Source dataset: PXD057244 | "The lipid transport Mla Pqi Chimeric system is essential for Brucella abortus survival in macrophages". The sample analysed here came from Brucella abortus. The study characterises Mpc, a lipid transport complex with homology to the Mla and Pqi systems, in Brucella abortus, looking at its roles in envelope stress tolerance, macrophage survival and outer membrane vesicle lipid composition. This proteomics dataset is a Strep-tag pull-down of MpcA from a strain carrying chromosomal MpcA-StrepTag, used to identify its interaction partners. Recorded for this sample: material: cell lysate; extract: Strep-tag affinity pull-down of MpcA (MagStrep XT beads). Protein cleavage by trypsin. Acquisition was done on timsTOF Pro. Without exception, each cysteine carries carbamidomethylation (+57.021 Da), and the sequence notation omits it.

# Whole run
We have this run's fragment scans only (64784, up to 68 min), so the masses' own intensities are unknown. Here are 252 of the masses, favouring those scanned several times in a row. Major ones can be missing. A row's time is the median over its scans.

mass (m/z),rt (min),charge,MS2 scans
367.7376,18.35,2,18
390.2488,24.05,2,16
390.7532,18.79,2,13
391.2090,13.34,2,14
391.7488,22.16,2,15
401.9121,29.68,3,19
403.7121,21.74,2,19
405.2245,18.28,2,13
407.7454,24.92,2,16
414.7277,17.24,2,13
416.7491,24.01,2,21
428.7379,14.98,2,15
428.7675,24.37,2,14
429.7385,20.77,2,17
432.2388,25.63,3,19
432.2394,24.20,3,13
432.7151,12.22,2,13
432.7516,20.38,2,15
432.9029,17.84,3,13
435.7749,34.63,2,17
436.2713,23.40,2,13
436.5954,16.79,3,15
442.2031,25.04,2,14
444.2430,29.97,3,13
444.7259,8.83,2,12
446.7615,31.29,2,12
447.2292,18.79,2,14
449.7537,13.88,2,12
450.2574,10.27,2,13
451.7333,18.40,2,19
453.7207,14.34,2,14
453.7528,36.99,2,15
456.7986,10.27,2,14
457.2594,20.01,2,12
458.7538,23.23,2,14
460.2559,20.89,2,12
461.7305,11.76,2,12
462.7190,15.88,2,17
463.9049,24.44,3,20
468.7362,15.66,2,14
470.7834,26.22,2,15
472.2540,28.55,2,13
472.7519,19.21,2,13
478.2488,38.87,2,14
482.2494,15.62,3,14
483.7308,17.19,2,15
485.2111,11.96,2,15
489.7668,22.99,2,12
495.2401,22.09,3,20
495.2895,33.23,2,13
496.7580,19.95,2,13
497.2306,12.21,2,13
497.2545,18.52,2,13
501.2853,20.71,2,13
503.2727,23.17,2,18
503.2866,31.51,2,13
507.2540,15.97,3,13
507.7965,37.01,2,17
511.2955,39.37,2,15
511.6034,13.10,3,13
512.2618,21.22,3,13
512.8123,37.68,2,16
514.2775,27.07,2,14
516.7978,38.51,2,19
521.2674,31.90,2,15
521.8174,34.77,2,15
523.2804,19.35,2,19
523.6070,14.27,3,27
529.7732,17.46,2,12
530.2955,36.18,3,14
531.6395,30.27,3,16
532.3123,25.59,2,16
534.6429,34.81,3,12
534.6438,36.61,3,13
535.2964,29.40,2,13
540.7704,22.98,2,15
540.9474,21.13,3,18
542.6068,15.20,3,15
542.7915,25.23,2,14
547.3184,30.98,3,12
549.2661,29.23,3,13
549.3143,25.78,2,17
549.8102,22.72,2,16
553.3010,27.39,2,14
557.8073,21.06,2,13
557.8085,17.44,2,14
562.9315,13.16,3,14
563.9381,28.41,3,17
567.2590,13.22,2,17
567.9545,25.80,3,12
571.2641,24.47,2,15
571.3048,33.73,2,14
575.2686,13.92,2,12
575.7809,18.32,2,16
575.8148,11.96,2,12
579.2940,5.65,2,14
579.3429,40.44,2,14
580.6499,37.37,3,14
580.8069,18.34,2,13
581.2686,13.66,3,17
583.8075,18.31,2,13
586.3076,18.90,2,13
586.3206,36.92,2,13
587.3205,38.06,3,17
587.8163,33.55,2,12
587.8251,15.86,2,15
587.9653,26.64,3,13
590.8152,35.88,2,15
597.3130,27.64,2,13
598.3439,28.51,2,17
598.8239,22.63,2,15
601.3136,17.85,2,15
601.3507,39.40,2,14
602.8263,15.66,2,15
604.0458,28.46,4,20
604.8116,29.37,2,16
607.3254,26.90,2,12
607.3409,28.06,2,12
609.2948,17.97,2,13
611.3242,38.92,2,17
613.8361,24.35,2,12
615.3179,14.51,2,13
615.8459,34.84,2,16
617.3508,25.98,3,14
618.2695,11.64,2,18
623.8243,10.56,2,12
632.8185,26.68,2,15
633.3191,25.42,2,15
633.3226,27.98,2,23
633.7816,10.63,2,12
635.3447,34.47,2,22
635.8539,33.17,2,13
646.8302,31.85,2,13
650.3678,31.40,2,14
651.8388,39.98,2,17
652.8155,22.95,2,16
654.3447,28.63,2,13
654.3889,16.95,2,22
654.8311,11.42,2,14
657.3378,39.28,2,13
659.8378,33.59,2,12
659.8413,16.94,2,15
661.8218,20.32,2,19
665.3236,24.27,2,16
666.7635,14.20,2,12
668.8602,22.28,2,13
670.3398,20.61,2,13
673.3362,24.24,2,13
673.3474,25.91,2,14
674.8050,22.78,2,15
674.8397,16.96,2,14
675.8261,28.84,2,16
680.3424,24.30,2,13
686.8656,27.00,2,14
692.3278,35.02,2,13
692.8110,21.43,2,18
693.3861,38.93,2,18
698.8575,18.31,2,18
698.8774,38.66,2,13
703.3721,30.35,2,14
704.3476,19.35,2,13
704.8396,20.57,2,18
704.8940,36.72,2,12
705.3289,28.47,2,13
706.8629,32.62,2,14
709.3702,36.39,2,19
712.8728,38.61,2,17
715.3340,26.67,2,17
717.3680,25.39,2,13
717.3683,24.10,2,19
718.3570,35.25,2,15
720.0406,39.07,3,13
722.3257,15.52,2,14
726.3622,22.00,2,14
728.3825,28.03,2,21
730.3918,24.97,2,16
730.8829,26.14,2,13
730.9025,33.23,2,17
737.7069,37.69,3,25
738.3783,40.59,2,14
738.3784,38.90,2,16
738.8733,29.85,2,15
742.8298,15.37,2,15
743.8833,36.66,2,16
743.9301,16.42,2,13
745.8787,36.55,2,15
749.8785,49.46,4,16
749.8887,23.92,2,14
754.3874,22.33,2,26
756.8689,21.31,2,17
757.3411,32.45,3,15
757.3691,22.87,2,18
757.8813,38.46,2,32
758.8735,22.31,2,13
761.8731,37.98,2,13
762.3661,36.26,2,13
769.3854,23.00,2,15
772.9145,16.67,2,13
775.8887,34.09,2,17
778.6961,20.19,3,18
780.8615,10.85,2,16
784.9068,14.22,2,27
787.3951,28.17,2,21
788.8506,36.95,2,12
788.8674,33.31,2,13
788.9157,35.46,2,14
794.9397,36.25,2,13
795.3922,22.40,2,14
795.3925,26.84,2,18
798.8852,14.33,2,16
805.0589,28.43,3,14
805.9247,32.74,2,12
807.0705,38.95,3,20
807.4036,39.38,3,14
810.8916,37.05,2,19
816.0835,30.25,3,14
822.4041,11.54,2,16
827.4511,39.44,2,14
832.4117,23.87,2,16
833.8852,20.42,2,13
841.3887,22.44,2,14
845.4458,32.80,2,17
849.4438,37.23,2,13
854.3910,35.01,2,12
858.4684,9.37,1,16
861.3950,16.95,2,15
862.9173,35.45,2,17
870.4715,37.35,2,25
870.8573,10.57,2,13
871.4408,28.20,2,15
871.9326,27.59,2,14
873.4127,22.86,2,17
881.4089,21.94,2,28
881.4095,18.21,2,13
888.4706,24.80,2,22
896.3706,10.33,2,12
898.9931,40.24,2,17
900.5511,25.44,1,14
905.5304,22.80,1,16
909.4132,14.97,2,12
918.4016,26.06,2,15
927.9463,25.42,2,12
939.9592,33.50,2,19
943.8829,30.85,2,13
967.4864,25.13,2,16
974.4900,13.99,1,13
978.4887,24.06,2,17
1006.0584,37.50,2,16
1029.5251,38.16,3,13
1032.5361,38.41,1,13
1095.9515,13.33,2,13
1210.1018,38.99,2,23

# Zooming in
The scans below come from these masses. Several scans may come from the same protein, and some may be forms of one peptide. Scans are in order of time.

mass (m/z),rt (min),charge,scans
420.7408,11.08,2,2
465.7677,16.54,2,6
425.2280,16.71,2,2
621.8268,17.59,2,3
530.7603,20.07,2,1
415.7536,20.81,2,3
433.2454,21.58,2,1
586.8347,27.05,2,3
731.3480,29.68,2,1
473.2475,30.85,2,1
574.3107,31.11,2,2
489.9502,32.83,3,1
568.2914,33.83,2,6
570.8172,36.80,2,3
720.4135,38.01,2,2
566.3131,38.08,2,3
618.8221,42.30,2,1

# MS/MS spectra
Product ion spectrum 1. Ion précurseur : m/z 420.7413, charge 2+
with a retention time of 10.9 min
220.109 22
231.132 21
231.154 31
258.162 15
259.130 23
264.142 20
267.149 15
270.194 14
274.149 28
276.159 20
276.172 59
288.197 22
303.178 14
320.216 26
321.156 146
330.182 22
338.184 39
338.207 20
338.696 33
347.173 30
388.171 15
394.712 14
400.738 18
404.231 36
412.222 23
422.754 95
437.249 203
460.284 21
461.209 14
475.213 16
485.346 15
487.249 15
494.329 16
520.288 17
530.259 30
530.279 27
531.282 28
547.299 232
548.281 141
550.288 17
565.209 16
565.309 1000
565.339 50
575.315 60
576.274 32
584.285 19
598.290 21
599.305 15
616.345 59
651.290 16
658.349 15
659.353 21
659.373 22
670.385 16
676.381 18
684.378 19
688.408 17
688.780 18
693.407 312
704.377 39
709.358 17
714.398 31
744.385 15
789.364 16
Identified fragments: -
Proposed sequence: unidentified

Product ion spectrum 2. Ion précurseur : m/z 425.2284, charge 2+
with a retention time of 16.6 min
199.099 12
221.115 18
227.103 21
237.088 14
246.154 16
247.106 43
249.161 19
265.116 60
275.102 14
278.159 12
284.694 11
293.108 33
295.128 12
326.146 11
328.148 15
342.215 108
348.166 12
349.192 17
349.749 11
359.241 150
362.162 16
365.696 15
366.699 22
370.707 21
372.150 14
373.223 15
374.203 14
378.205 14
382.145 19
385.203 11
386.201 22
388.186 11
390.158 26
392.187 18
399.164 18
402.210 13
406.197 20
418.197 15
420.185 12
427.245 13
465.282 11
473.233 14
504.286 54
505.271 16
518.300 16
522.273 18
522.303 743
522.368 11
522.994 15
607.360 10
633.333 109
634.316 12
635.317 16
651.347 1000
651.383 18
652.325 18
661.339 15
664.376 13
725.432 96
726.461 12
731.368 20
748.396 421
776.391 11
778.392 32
Identified fragments:
651.347 → y5
522.303 → y4
748.396 → y6
359.241 → y3
633.333 → y5-H2O
342.215 → y3-NH3
227.103 → internal PE
406.197 → internal EYL
731.368 → y6-NH3
246.154 → y2
505.271 → y4-NH3
328.148 → b3
365.696 → y6-H2O 2+
634.316 → y5-NH3
388.186 → internal EYL-H2O
Proposed sequence: TPEYLAR (confidence 99%)

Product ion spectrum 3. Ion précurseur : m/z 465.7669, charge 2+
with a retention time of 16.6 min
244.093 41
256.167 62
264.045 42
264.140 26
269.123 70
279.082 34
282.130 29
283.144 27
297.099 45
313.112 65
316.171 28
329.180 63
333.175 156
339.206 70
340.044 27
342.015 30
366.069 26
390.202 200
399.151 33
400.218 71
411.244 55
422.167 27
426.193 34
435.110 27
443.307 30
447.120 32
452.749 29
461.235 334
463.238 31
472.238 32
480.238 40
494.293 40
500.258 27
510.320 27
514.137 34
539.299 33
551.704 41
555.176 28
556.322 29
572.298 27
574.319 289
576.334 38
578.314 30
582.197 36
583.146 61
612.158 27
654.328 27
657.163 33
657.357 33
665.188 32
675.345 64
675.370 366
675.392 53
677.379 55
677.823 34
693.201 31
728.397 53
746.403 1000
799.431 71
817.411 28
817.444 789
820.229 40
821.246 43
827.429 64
Identified fragments:
746.403 → y8
817.444 → y9
675.370 → y7
461.235 → y5
574.319 → y6
390.202 → y4
333.175 → y3
400.218 → y9-H2O 2+
799.431 → y9-H2O
339.206 → b4-H2O
329.180 → y7-H2O 2+
256.167 → b3
728.397 → y8-H2O
244.093 → internal GGE
657.357 → y7-H2O
Proposed sequence: LAATLAGGEK (confidence 99%)

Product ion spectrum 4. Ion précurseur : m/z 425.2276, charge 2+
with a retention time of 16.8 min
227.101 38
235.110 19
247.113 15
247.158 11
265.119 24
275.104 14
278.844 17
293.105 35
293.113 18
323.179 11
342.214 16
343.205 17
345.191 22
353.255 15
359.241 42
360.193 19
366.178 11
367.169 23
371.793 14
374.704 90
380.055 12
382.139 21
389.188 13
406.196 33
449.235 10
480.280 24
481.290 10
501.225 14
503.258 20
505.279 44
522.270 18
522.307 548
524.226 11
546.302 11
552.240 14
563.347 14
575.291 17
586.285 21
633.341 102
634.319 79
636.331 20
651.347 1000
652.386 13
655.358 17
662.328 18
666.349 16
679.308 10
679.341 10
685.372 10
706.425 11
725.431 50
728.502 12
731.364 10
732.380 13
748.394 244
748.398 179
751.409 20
Same precursor as scan 2 and at about the same time. The peaks in common include scan 2's y3, y4, y5 and y6.
Identified fragments:
651.347 → y5
522.307 → y4
748.398 → y6
633.341 → y5-H2O
374.704 → y6 2+
634.319 → y5-NH3
505.279 → y4-NH3
359.241 → y3
227.101 → internal PE
406.196 → internal EYL
265.119 → internal EY-CO
586.285 → b5-H2O
293.113 → internal EY
342.214 → y3-NH3
275.104 → internal EY-H2O
Proposed sequence: TPEYLAR (confidence 99%)

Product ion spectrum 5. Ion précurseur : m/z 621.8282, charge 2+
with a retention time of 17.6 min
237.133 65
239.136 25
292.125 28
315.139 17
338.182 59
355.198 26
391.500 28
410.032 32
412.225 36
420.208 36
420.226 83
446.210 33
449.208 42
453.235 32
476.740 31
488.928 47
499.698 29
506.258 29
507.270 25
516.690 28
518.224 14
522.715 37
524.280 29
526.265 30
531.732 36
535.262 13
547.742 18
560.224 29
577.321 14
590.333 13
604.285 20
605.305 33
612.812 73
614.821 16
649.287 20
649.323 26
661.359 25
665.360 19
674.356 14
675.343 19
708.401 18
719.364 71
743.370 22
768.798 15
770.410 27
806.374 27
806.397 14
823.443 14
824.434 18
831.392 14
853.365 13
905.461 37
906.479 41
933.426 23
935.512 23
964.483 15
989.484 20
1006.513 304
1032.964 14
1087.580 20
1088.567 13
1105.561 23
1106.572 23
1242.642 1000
Identified fragments:
1242.642 → precursor
1006.513 → y10
612.812 → precursor-H2O 2+
719.364 → y7
237.133 → b2
338.182 → b3
905.461 → y9
453.235 → y9 2+
524.280 → b5
989.484 → y10-NH3
1087.580 → y11-H2O
708.401 → b7
806.397 → y8
518.224 → y5-NH3
1088.567 → y11-NH3
Proposed sequence: HVTVSALDGSTR (confidence 99%)

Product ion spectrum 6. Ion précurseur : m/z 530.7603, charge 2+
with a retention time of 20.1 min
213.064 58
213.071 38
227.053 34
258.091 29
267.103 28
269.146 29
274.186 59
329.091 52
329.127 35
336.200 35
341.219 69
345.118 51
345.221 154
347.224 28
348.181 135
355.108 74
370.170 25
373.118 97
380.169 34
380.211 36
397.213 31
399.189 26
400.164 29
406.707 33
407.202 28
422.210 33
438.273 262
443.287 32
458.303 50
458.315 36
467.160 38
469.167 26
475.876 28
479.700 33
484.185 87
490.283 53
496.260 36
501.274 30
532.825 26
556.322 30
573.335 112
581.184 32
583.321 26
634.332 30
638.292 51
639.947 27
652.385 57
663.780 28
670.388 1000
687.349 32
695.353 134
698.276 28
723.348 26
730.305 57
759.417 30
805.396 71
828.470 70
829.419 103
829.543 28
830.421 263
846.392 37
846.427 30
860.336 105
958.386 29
Identified fragments:
670.388 → y6
830.421 → y7
345.221 → y3
573.335 → y5
373.118 → b3-H2O
274.186 → y2
652.385 → y6-H2O
458.303 → y4
406.707 → y7-H2O 2+
258.091 → internal CP
407.202 → y7-NH3 2+
698.276 → b6-H2O
Proposed sequence: ETCPDLAVR (confidence 99%)

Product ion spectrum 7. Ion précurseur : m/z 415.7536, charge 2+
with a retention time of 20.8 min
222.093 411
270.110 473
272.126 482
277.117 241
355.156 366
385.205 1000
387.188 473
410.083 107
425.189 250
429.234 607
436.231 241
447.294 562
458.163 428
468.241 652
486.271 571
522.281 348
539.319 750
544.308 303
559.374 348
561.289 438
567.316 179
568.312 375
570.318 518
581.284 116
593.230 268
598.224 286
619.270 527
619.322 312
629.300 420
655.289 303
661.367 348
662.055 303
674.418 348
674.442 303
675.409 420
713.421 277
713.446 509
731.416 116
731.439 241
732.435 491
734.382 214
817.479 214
Identified fragments:
385.205 → b4
272.126 → b3
559.374 → y5
674.418 → y6
713.421 → y7-H2O
731.439 → y7
567.316 → b6-H2O
Proposed sequence: VGDIVTVK (confidence 98%)

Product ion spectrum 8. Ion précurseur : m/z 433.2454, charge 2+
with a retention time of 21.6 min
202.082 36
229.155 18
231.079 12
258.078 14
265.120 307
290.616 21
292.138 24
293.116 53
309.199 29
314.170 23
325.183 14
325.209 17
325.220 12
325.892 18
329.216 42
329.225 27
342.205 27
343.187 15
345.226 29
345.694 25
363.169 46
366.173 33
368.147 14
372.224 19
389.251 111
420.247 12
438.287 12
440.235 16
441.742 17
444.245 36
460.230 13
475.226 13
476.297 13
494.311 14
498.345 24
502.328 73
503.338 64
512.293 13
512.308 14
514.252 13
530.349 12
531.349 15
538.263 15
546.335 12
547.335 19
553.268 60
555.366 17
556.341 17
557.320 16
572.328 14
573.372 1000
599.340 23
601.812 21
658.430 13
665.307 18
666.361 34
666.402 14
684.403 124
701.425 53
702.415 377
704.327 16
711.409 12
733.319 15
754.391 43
Identified fragments:
573.372 → y6
702.415 → y7
265.120 → a2
684.403 → y7-H2O
502.328 → y5
293.116 → b2
556.341 → y6-NH3
Proposed sequence: YEAVKGAK (confidence 75%)

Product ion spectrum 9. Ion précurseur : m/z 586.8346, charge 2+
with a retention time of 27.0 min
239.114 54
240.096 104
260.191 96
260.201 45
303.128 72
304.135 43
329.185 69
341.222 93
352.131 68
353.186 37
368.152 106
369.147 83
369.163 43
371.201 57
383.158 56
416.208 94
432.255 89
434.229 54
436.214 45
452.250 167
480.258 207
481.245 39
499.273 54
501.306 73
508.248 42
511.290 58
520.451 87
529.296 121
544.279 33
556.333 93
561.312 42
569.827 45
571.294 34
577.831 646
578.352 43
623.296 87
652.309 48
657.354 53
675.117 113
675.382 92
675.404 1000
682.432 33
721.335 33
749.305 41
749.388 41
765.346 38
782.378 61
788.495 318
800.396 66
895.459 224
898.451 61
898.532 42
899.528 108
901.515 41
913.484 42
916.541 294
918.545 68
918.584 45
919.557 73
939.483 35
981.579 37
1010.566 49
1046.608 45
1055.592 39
Identified fragments:
675.404 → y6
577.831 → precursor-H2O 2+
788.495 → y7
916.541 → y8
895.459 → b8-H2O
480.258 → b4-H2O
899.528 → y8-NH3
368.152 → b3-NH3
240.096 → b2-NH3
341.222 → internal NLL
329.185 → internal QIS
800.396 → b7
782.378 → b7-H2O
239.114 → b2-H2O
260.201 → y2
898.532 → y8-H2O
913.484 → b8
481.245 → b4-NH3
Proposed sequence: QQQISTNLLK (confidence 99%)

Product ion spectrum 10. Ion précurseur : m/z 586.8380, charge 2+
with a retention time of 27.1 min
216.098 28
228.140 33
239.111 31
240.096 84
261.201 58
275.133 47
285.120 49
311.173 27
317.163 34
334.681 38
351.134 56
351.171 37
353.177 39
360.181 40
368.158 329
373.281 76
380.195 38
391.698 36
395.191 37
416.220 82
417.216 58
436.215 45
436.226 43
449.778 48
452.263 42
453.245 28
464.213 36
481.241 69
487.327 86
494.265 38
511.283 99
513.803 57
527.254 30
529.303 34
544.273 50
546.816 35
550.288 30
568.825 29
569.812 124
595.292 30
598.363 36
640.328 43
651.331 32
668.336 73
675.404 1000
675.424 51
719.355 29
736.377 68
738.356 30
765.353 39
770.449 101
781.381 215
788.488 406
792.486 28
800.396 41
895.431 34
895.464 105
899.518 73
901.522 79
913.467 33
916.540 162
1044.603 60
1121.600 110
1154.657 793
Same precursor as scan 9 and at about the same time. Recurring here: scan 9's b7, b8, y6, y7 and y8.
Identified fragments:
675.404 → y6
788.488 → y7
368.158 → b3-NH3
916.540 → y8
895.464 → b8-H2O
487.327 → y4
240.096 → b2-NH3
373.281 → y3
899.518 → y8-NH3
668.336 → b6-H2O
481.241 → b4-NH3
1044.603 → y9
513.803 → y9-H2O 2+
449.778 → y8-H2O 2+
800.396 → b7
913.467 → b8
239.111 → b2-H2O
216.098 → internal TN
Proposed sequence: QQQISTNLLK (confidence 99%)

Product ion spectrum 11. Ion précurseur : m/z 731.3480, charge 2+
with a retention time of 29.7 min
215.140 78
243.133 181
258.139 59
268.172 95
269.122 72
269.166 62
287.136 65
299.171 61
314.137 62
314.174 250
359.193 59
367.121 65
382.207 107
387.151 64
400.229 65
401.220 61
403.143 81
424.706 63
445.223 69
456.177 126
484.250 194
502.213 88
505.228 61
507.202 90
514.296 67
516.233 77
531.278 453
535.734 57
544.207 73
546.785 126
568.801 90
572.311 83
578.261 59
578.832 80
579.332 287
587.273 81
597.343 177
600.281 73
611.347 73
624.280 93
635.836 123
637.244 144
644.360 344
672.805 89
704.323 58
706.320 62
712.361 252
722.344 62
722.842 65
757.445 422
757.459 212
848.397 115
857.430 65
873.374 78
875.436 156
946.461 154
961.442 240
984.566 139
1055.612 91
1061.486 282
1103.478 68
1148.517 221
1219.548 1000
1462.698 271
Identified fragments:
1219.548 → y12
579.332 → y6-H2O
1061.486 → y10
712.361 → y7
314.174 → b3
1148.517 → y11
484.250 → y5
243.133 → b2
597.343 → y6
875.436 → y8
946.461 → y9
672.805 → b13 2+
403.143 → internal EASD
587.273 → b6
215.140 → a2
516.233 → b5
722.842 → precursor-NH3 2+
857.430 → y8-H2O
722.344 → precursor-H2O 2+
Proposed sequence: IEASDAYDLHGTAV (confidence 99%)

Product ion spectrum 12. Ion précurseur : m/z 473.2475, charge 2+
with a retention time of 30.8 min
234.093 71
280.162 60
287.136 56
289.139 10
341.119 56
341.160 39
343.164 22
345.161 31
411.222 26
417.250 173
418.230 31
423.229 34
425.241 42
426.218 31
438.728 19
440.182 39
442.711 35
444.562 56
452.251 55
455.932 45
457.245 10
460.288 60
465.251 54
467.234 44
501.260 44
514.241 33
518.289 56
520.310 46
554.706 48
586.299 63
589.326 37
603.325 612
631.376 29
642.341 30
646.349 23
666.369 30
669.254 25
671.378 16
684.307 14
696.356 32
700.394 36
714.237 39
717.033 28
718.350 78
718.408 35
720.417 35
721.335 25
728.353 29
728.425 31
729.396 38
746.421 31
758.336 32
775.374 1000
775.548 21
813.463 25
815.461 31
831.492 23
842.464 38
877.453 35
Identified fragments:
775.374 → y6
603.325 → y4
417.250 → y3
718.350 → y5
586.299 → y4-NH3
287.136 → y2-NH3
758.336 → y6-NH3
343.164 → b4
Proposed sequence: AVGDWLER (confidence 90%)

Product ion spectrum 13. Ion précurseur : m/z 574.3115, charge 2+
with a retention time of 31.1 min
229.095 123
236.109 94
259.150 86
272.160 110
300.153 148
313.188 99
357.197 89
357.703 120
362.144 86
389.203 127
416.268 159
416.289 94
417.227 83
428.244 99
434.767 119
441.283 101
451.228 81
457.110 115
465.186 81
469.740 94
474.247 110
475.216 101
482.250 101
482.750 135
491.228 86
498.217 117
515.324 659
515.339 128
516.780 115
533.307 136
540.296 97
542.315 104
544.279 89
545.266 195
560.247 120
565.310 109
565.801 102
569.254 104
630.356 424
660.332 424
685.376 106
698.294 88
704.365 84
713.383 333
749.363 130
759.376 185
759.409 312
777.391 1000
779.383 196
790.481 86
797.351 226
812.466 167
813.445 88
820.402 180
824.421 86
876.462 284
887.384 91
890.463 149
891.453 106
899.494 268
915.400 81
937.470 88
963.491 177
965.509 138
Identified fragments:
777.391 → y6
630.356 → y5
876.462 → y7
899.494 → y8-CH4SO
759.376 → y6-H2O
963.491 → y8
812.466 → y7-CH4SO
389.203 → y6 2+
272.160 → b3
565.310 → precursor-H2O 2+
565.801 → precursor-NH3 2+
482.250 → y8 2+
357.197 → y6-CH4SO 2+
Proposed sequence: ALSVM(ox)DVQLR (confidence 99%)

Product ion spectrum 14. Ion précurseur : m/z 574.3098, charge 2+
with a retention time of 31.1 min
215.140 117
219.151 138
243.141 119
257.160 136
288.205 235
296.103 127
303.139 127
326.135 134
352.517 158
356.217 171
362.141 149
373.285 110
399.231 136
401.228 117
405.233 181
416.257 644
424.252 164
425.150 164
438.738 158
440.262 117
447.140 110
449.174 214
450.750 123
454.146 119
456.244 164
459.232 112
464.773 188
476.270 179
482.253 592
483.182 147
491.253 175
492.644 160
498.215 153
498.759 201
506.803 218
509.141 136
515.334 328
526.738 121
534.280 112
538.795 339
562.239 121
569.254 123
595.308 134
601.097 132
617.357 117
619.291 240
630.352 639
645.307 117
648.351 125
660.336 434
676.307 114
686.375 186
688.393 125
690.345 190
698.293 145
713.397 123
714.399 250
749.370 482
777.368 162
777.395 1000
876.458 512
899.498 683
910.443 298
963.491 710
The same precursor as scan 13 and at about the same time. Shared peaks include scan 13's y5, y6, y7, y8 and y8 2+.
Identified fragments:
777.395 → y6
963.491 → y8
899.498 → y8-CH4SO
416.257 → y3
630.352 → y5
482.253 → y8 2+
876.458 → y7
538.795 → y9 2+
515.334 → y4
288.205 → y2
449.174 → internal SVM(ox)D
438.738 → y7 2+
362.141 → internal VM(ox)D
399.231 → y3-NH3
713.397 → y6-CH4SO
Proposed sequence: ALSVM(ox)DVQLR (confidence 99%)

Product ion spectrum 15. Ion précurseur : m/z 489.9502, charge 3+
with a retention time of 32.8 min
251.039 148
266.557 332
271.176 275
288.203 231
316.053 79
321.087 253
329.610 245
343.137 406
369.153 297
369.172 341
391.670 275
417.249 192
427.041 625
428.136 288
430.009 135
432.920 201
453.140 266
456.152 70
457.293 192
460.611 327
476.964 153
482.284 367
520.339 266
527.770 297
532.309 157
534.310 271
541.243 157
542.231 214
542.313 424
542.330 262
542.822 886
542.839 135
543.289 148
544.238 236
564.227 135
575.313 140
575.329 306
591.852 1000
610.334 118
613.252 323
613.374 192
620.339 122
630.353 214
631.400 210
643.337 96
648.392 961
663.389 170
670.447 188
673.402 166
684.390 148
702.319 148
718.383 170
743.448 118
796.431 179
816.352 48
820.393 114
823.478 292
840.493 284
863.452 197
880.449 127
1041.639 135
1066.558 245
Identified fragments:
591.852 → y10 2+
648.392 → y11 2+
542.313 → y9 2+
823.478 → y7-NH3
840.493 → y7
271.176 → y2-NH3
288.203 → y2
630.353 → y5
610.334 → b6-H2O
743.448 → y6
Proposed sequence: GDLVSRPINEVLR (confidence 99%)

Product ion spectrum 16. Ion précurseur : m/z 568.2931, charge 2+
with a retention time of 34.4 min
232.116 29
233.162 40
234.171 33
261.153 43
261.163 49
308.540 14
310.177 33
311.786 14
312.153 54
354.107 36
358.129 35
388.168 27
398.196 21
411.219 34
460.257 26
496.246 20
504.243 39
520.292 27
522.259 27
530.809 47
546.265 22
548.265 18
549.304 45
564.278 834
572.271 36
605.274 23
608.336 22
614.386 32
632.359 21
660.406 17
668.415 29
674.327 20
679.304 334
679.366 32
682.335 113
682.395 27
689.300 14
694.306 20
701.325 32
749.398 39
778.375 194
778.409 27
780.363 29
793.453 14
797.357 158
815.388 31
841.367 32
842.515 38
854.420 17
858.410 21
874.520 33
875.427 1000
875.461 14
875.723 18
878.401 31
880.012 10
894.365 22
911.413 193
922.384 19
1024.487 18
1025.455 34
Identified fragments:
875.427 → y7
564.278 → y4
679.304 → y5
778.375 → y6
261.163 → b2
572.271 → internal PVDPY
546.265 → y4-H2O
Proposed sequence: FLPVDPYER (confidence 99%)

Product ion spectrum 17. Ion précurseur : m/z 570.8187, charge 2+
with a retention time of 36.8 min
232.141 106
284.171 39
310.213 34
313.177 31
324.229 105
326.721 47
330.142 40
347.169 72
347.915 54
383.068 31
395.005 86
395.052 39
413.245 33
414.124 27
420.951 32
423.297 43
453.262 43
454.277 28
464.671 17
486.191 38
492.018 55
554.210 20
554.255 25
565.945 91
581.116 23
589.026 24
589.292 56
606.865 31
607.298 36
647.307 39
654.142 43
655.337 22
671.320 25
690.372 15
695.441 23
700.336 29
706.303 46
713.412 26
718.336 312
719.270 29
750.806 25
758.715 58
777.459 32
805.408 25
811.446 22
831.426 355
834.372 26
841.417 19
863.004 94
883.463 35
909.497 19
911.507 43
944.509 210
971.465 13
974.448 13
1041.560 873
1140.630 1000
Identified fragments:
1140.630 → precursor
1041.560 → y9
831.426 → y7
718.336 → y6
944.509 → y8
232.141 → y2
324.229 → internal PLL
347.169 → y3
589.292 → y5
423.297 → b4
330.142 → y3-NH3
310.213 → b3
700.336 → y6-H2O
909.497 → b8
Proposed sequence: VPLLELEDGR (confidence 99%)

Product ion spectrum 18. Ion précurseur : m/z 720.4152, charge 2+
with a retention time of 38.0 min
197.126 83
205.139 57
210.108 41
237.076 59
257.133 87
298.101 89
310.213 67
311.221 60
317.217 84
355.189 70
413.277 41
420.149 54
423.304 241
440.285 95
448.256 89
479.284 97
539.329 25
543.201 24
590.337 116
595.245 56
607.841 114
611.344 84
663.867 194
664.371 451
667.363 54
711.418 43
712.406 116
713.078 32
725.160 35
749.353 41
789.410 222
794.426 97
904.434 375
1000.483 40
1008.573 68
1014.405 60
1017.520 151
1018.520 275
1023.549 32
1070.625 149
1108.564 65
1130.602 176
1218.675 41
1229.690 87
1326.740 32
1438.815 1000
Identified fragments:
904.434 → y9
423.304 → b4
789.410 → y8
663.867 → y13 2+
1130.602 → y11
1017.520 → y10
1229.690 → y12
317.217 → y3
310.213 → b3
667.363 → internal PVIIDE
711.418 → precursor-H2O 2+
1218.675 → b12-H2O
1000.483 → y10-NH3
1326.740 → y13
Proposed sequence: LPVIIDEANGTIGK (confidence 90%)

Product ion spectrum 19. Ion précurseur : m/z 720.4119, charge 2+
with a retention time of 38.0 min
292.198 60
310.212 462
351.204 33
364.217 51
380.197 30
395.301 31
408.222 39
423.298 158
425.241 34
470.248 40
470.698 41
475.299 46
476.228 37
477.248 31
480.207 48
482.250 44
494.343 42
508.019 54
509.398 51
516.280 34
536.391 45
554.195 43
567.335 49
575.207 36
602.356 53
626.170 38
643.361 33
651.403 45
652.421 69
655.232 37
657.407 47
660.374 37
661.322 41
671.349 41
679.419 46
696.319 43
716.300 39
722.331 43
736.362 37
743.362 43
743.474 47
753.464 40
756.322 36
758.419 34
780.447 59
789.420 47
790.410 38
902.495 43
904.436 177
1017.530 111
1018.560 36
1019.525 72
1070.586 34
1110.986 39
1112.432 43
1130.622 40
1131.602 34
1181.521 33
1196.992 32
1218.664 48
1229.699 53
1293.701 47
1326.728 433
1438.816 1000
Same precursor as scan 18 and at about the same time. Recurring here: scan 18's b3, b4, y8, y9, y10, y11 and y13.
Identified fragments:
310.212 → b3
1326.728 → y13
904.436 → y9
423.298 → b4
1017.530 → y10
292.198 → b3-H2O
780.447 → b7
1218.664 → b12-H2O
789.420 → y8
1293.701 → b13
651.403 → b6
536.391 → b5
1130.622 → y11
660.374 → y7
395.301 → a4
Proposed sequence: LPVIIDEANGTIGK (confidence 99%)

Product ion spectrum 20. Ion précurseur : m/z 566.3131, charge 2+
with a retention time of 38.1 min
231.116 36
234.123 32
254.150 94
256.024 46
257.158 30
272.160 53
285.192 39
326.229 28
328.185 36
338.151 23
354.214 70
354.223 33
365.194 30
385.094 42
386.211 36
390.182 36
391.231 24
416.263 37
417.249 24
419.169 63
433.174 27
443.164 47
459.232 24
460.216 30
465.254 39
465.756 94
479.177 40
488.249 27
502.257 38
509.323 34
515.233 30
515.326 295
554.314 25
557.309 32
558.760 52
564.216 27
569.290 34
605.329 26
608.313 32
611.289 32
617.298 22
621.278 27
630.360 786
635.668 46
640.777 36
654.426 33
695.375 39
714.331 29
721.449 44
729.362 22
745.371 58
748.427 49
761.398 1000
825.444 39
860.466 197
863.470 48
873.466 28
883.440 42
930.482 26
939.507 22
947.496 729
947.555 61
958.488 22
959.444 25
Compared with scan 14, this peptide measures about 15.99 Da lighter. Shared peaks include scan 14's y3, y4 and y5. Moved by the same mass: that scan's y6 to 761.398, y7 to 860.466, y8 to 947.496.
Identified fragments:
761.398 → y6
630.360 → y5
947.496 → y8
515.326 → y4
860.466 → y7
254.150 → b3-H2O
272.160 → b3
465.254 → y8-H2O 2+
416.263 → y3
231.116 → internal VM
557.309 → precursor-H2O 2+
433.174 → internal SVMD
930.482 → y8-NH3
617.298 → b6
939.507 → b9-H2O
Proposed sequence: ALSVMDVQLR (confidence 99%)

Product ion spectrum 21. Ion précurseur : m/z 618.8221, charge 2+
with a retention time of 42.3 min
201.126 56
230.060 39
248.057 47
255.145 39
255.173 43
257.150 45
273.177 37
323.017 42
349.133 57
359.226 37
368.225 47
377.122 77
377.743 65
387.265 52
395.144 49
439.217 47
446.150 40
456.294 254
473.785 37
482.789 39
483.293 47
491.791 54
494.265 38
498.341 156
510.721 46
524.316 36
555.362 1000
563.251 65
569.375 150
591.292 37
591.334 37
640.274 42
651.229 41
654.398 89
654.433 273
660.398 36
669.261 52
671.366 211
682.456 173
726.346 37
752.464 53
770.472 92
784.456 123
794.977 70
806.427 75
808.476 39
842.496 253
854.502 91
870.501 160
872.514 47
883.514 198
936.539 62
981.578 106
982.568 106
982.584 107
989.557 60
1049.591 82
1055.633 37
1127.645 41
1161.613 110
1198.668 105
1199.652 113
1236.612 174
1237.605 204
Identified fragments:
456.294 → y4
842.496 → y7
682.456 → y6
569.375 → y5
377.122 → b3-H2O
989.557 → y8
395.144 → b3
230.060 → b2-H2O
Proposed sequence: CSFCIIPALR (confidence 90%)
Looks chimeric with: DLSTVRPIVSEVGILPR (3+, m/z 617.69): y4 498.341, y5 555.362, y6 654.433, y8 870.501, b9 981.578

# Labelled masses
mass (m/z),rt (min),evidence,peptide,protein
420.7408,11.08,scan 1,unlabelled,-
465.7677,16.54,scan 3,LAATLAGGEK,Glutathione S-transferase family protein (Q57C19)
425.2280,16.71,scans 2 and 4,TPEYLAR,Glutathione S-transferase family protein (Q57C19)
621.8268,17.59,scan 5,HVTVSALDGSTR,Glutathione S-transferase family protein (Q57C19)
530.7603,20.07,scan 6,ETCPDLAVR,rimO
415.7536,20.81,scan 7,VGDIVTVK,rimO
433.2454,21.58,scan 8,YEAVKGAK (uncertain),"rimO, if the peptide is right"
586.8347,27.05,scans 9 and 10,QQQISTNLLK,rimO
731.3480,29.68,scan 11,IEASDAYDLHGTAV,rimO
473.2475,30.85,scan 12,AVGDWLER,Glutathione S-transferase family protein (Q57C19)
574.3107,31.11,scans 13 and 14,ALSVM(ox)DVQLR,Glutathione S-transferase family protein (Q57C19)
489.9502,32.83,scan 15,GDLVSRPINEVLR,rimO
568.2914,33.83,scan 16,FLPVDPYER,Glutathione S-transferase family protein (Q57C19)
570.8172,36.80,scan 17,VPLLELEDGR,Glutathione S-transferase family protein (Q57C19)
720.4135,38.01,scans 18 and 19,LPVIIDEANGTIGK,rimO
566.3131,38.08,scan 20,ALSVMDVQLR,Glutathione S-transferase family protein (Q57C19)
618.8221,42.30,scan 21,CSFCIIPALR,rimO

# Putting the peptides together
- Scans 2, 3, 4, 5, 12, 13, 14, 16, 17 and 20: 7 peptides of Glutathione S-transferase family protein (BruAb1_1487, Q57C19). These scans cover residues 29-47, 53-62, 80-88, 127-146 and 182-189 of its 203 residues.
- Scans 6, 7, 9, 10, 11, 15, 18, 19 and 21: 7 peptides of Ribosomal protein uS12 methylthiotransferase RimO (rimO, Q577W6). These scans cover residues 149-171, 288-296, 363-372, 379-392 and 416-437 of its 437 residues. Scan 8 may belong here too.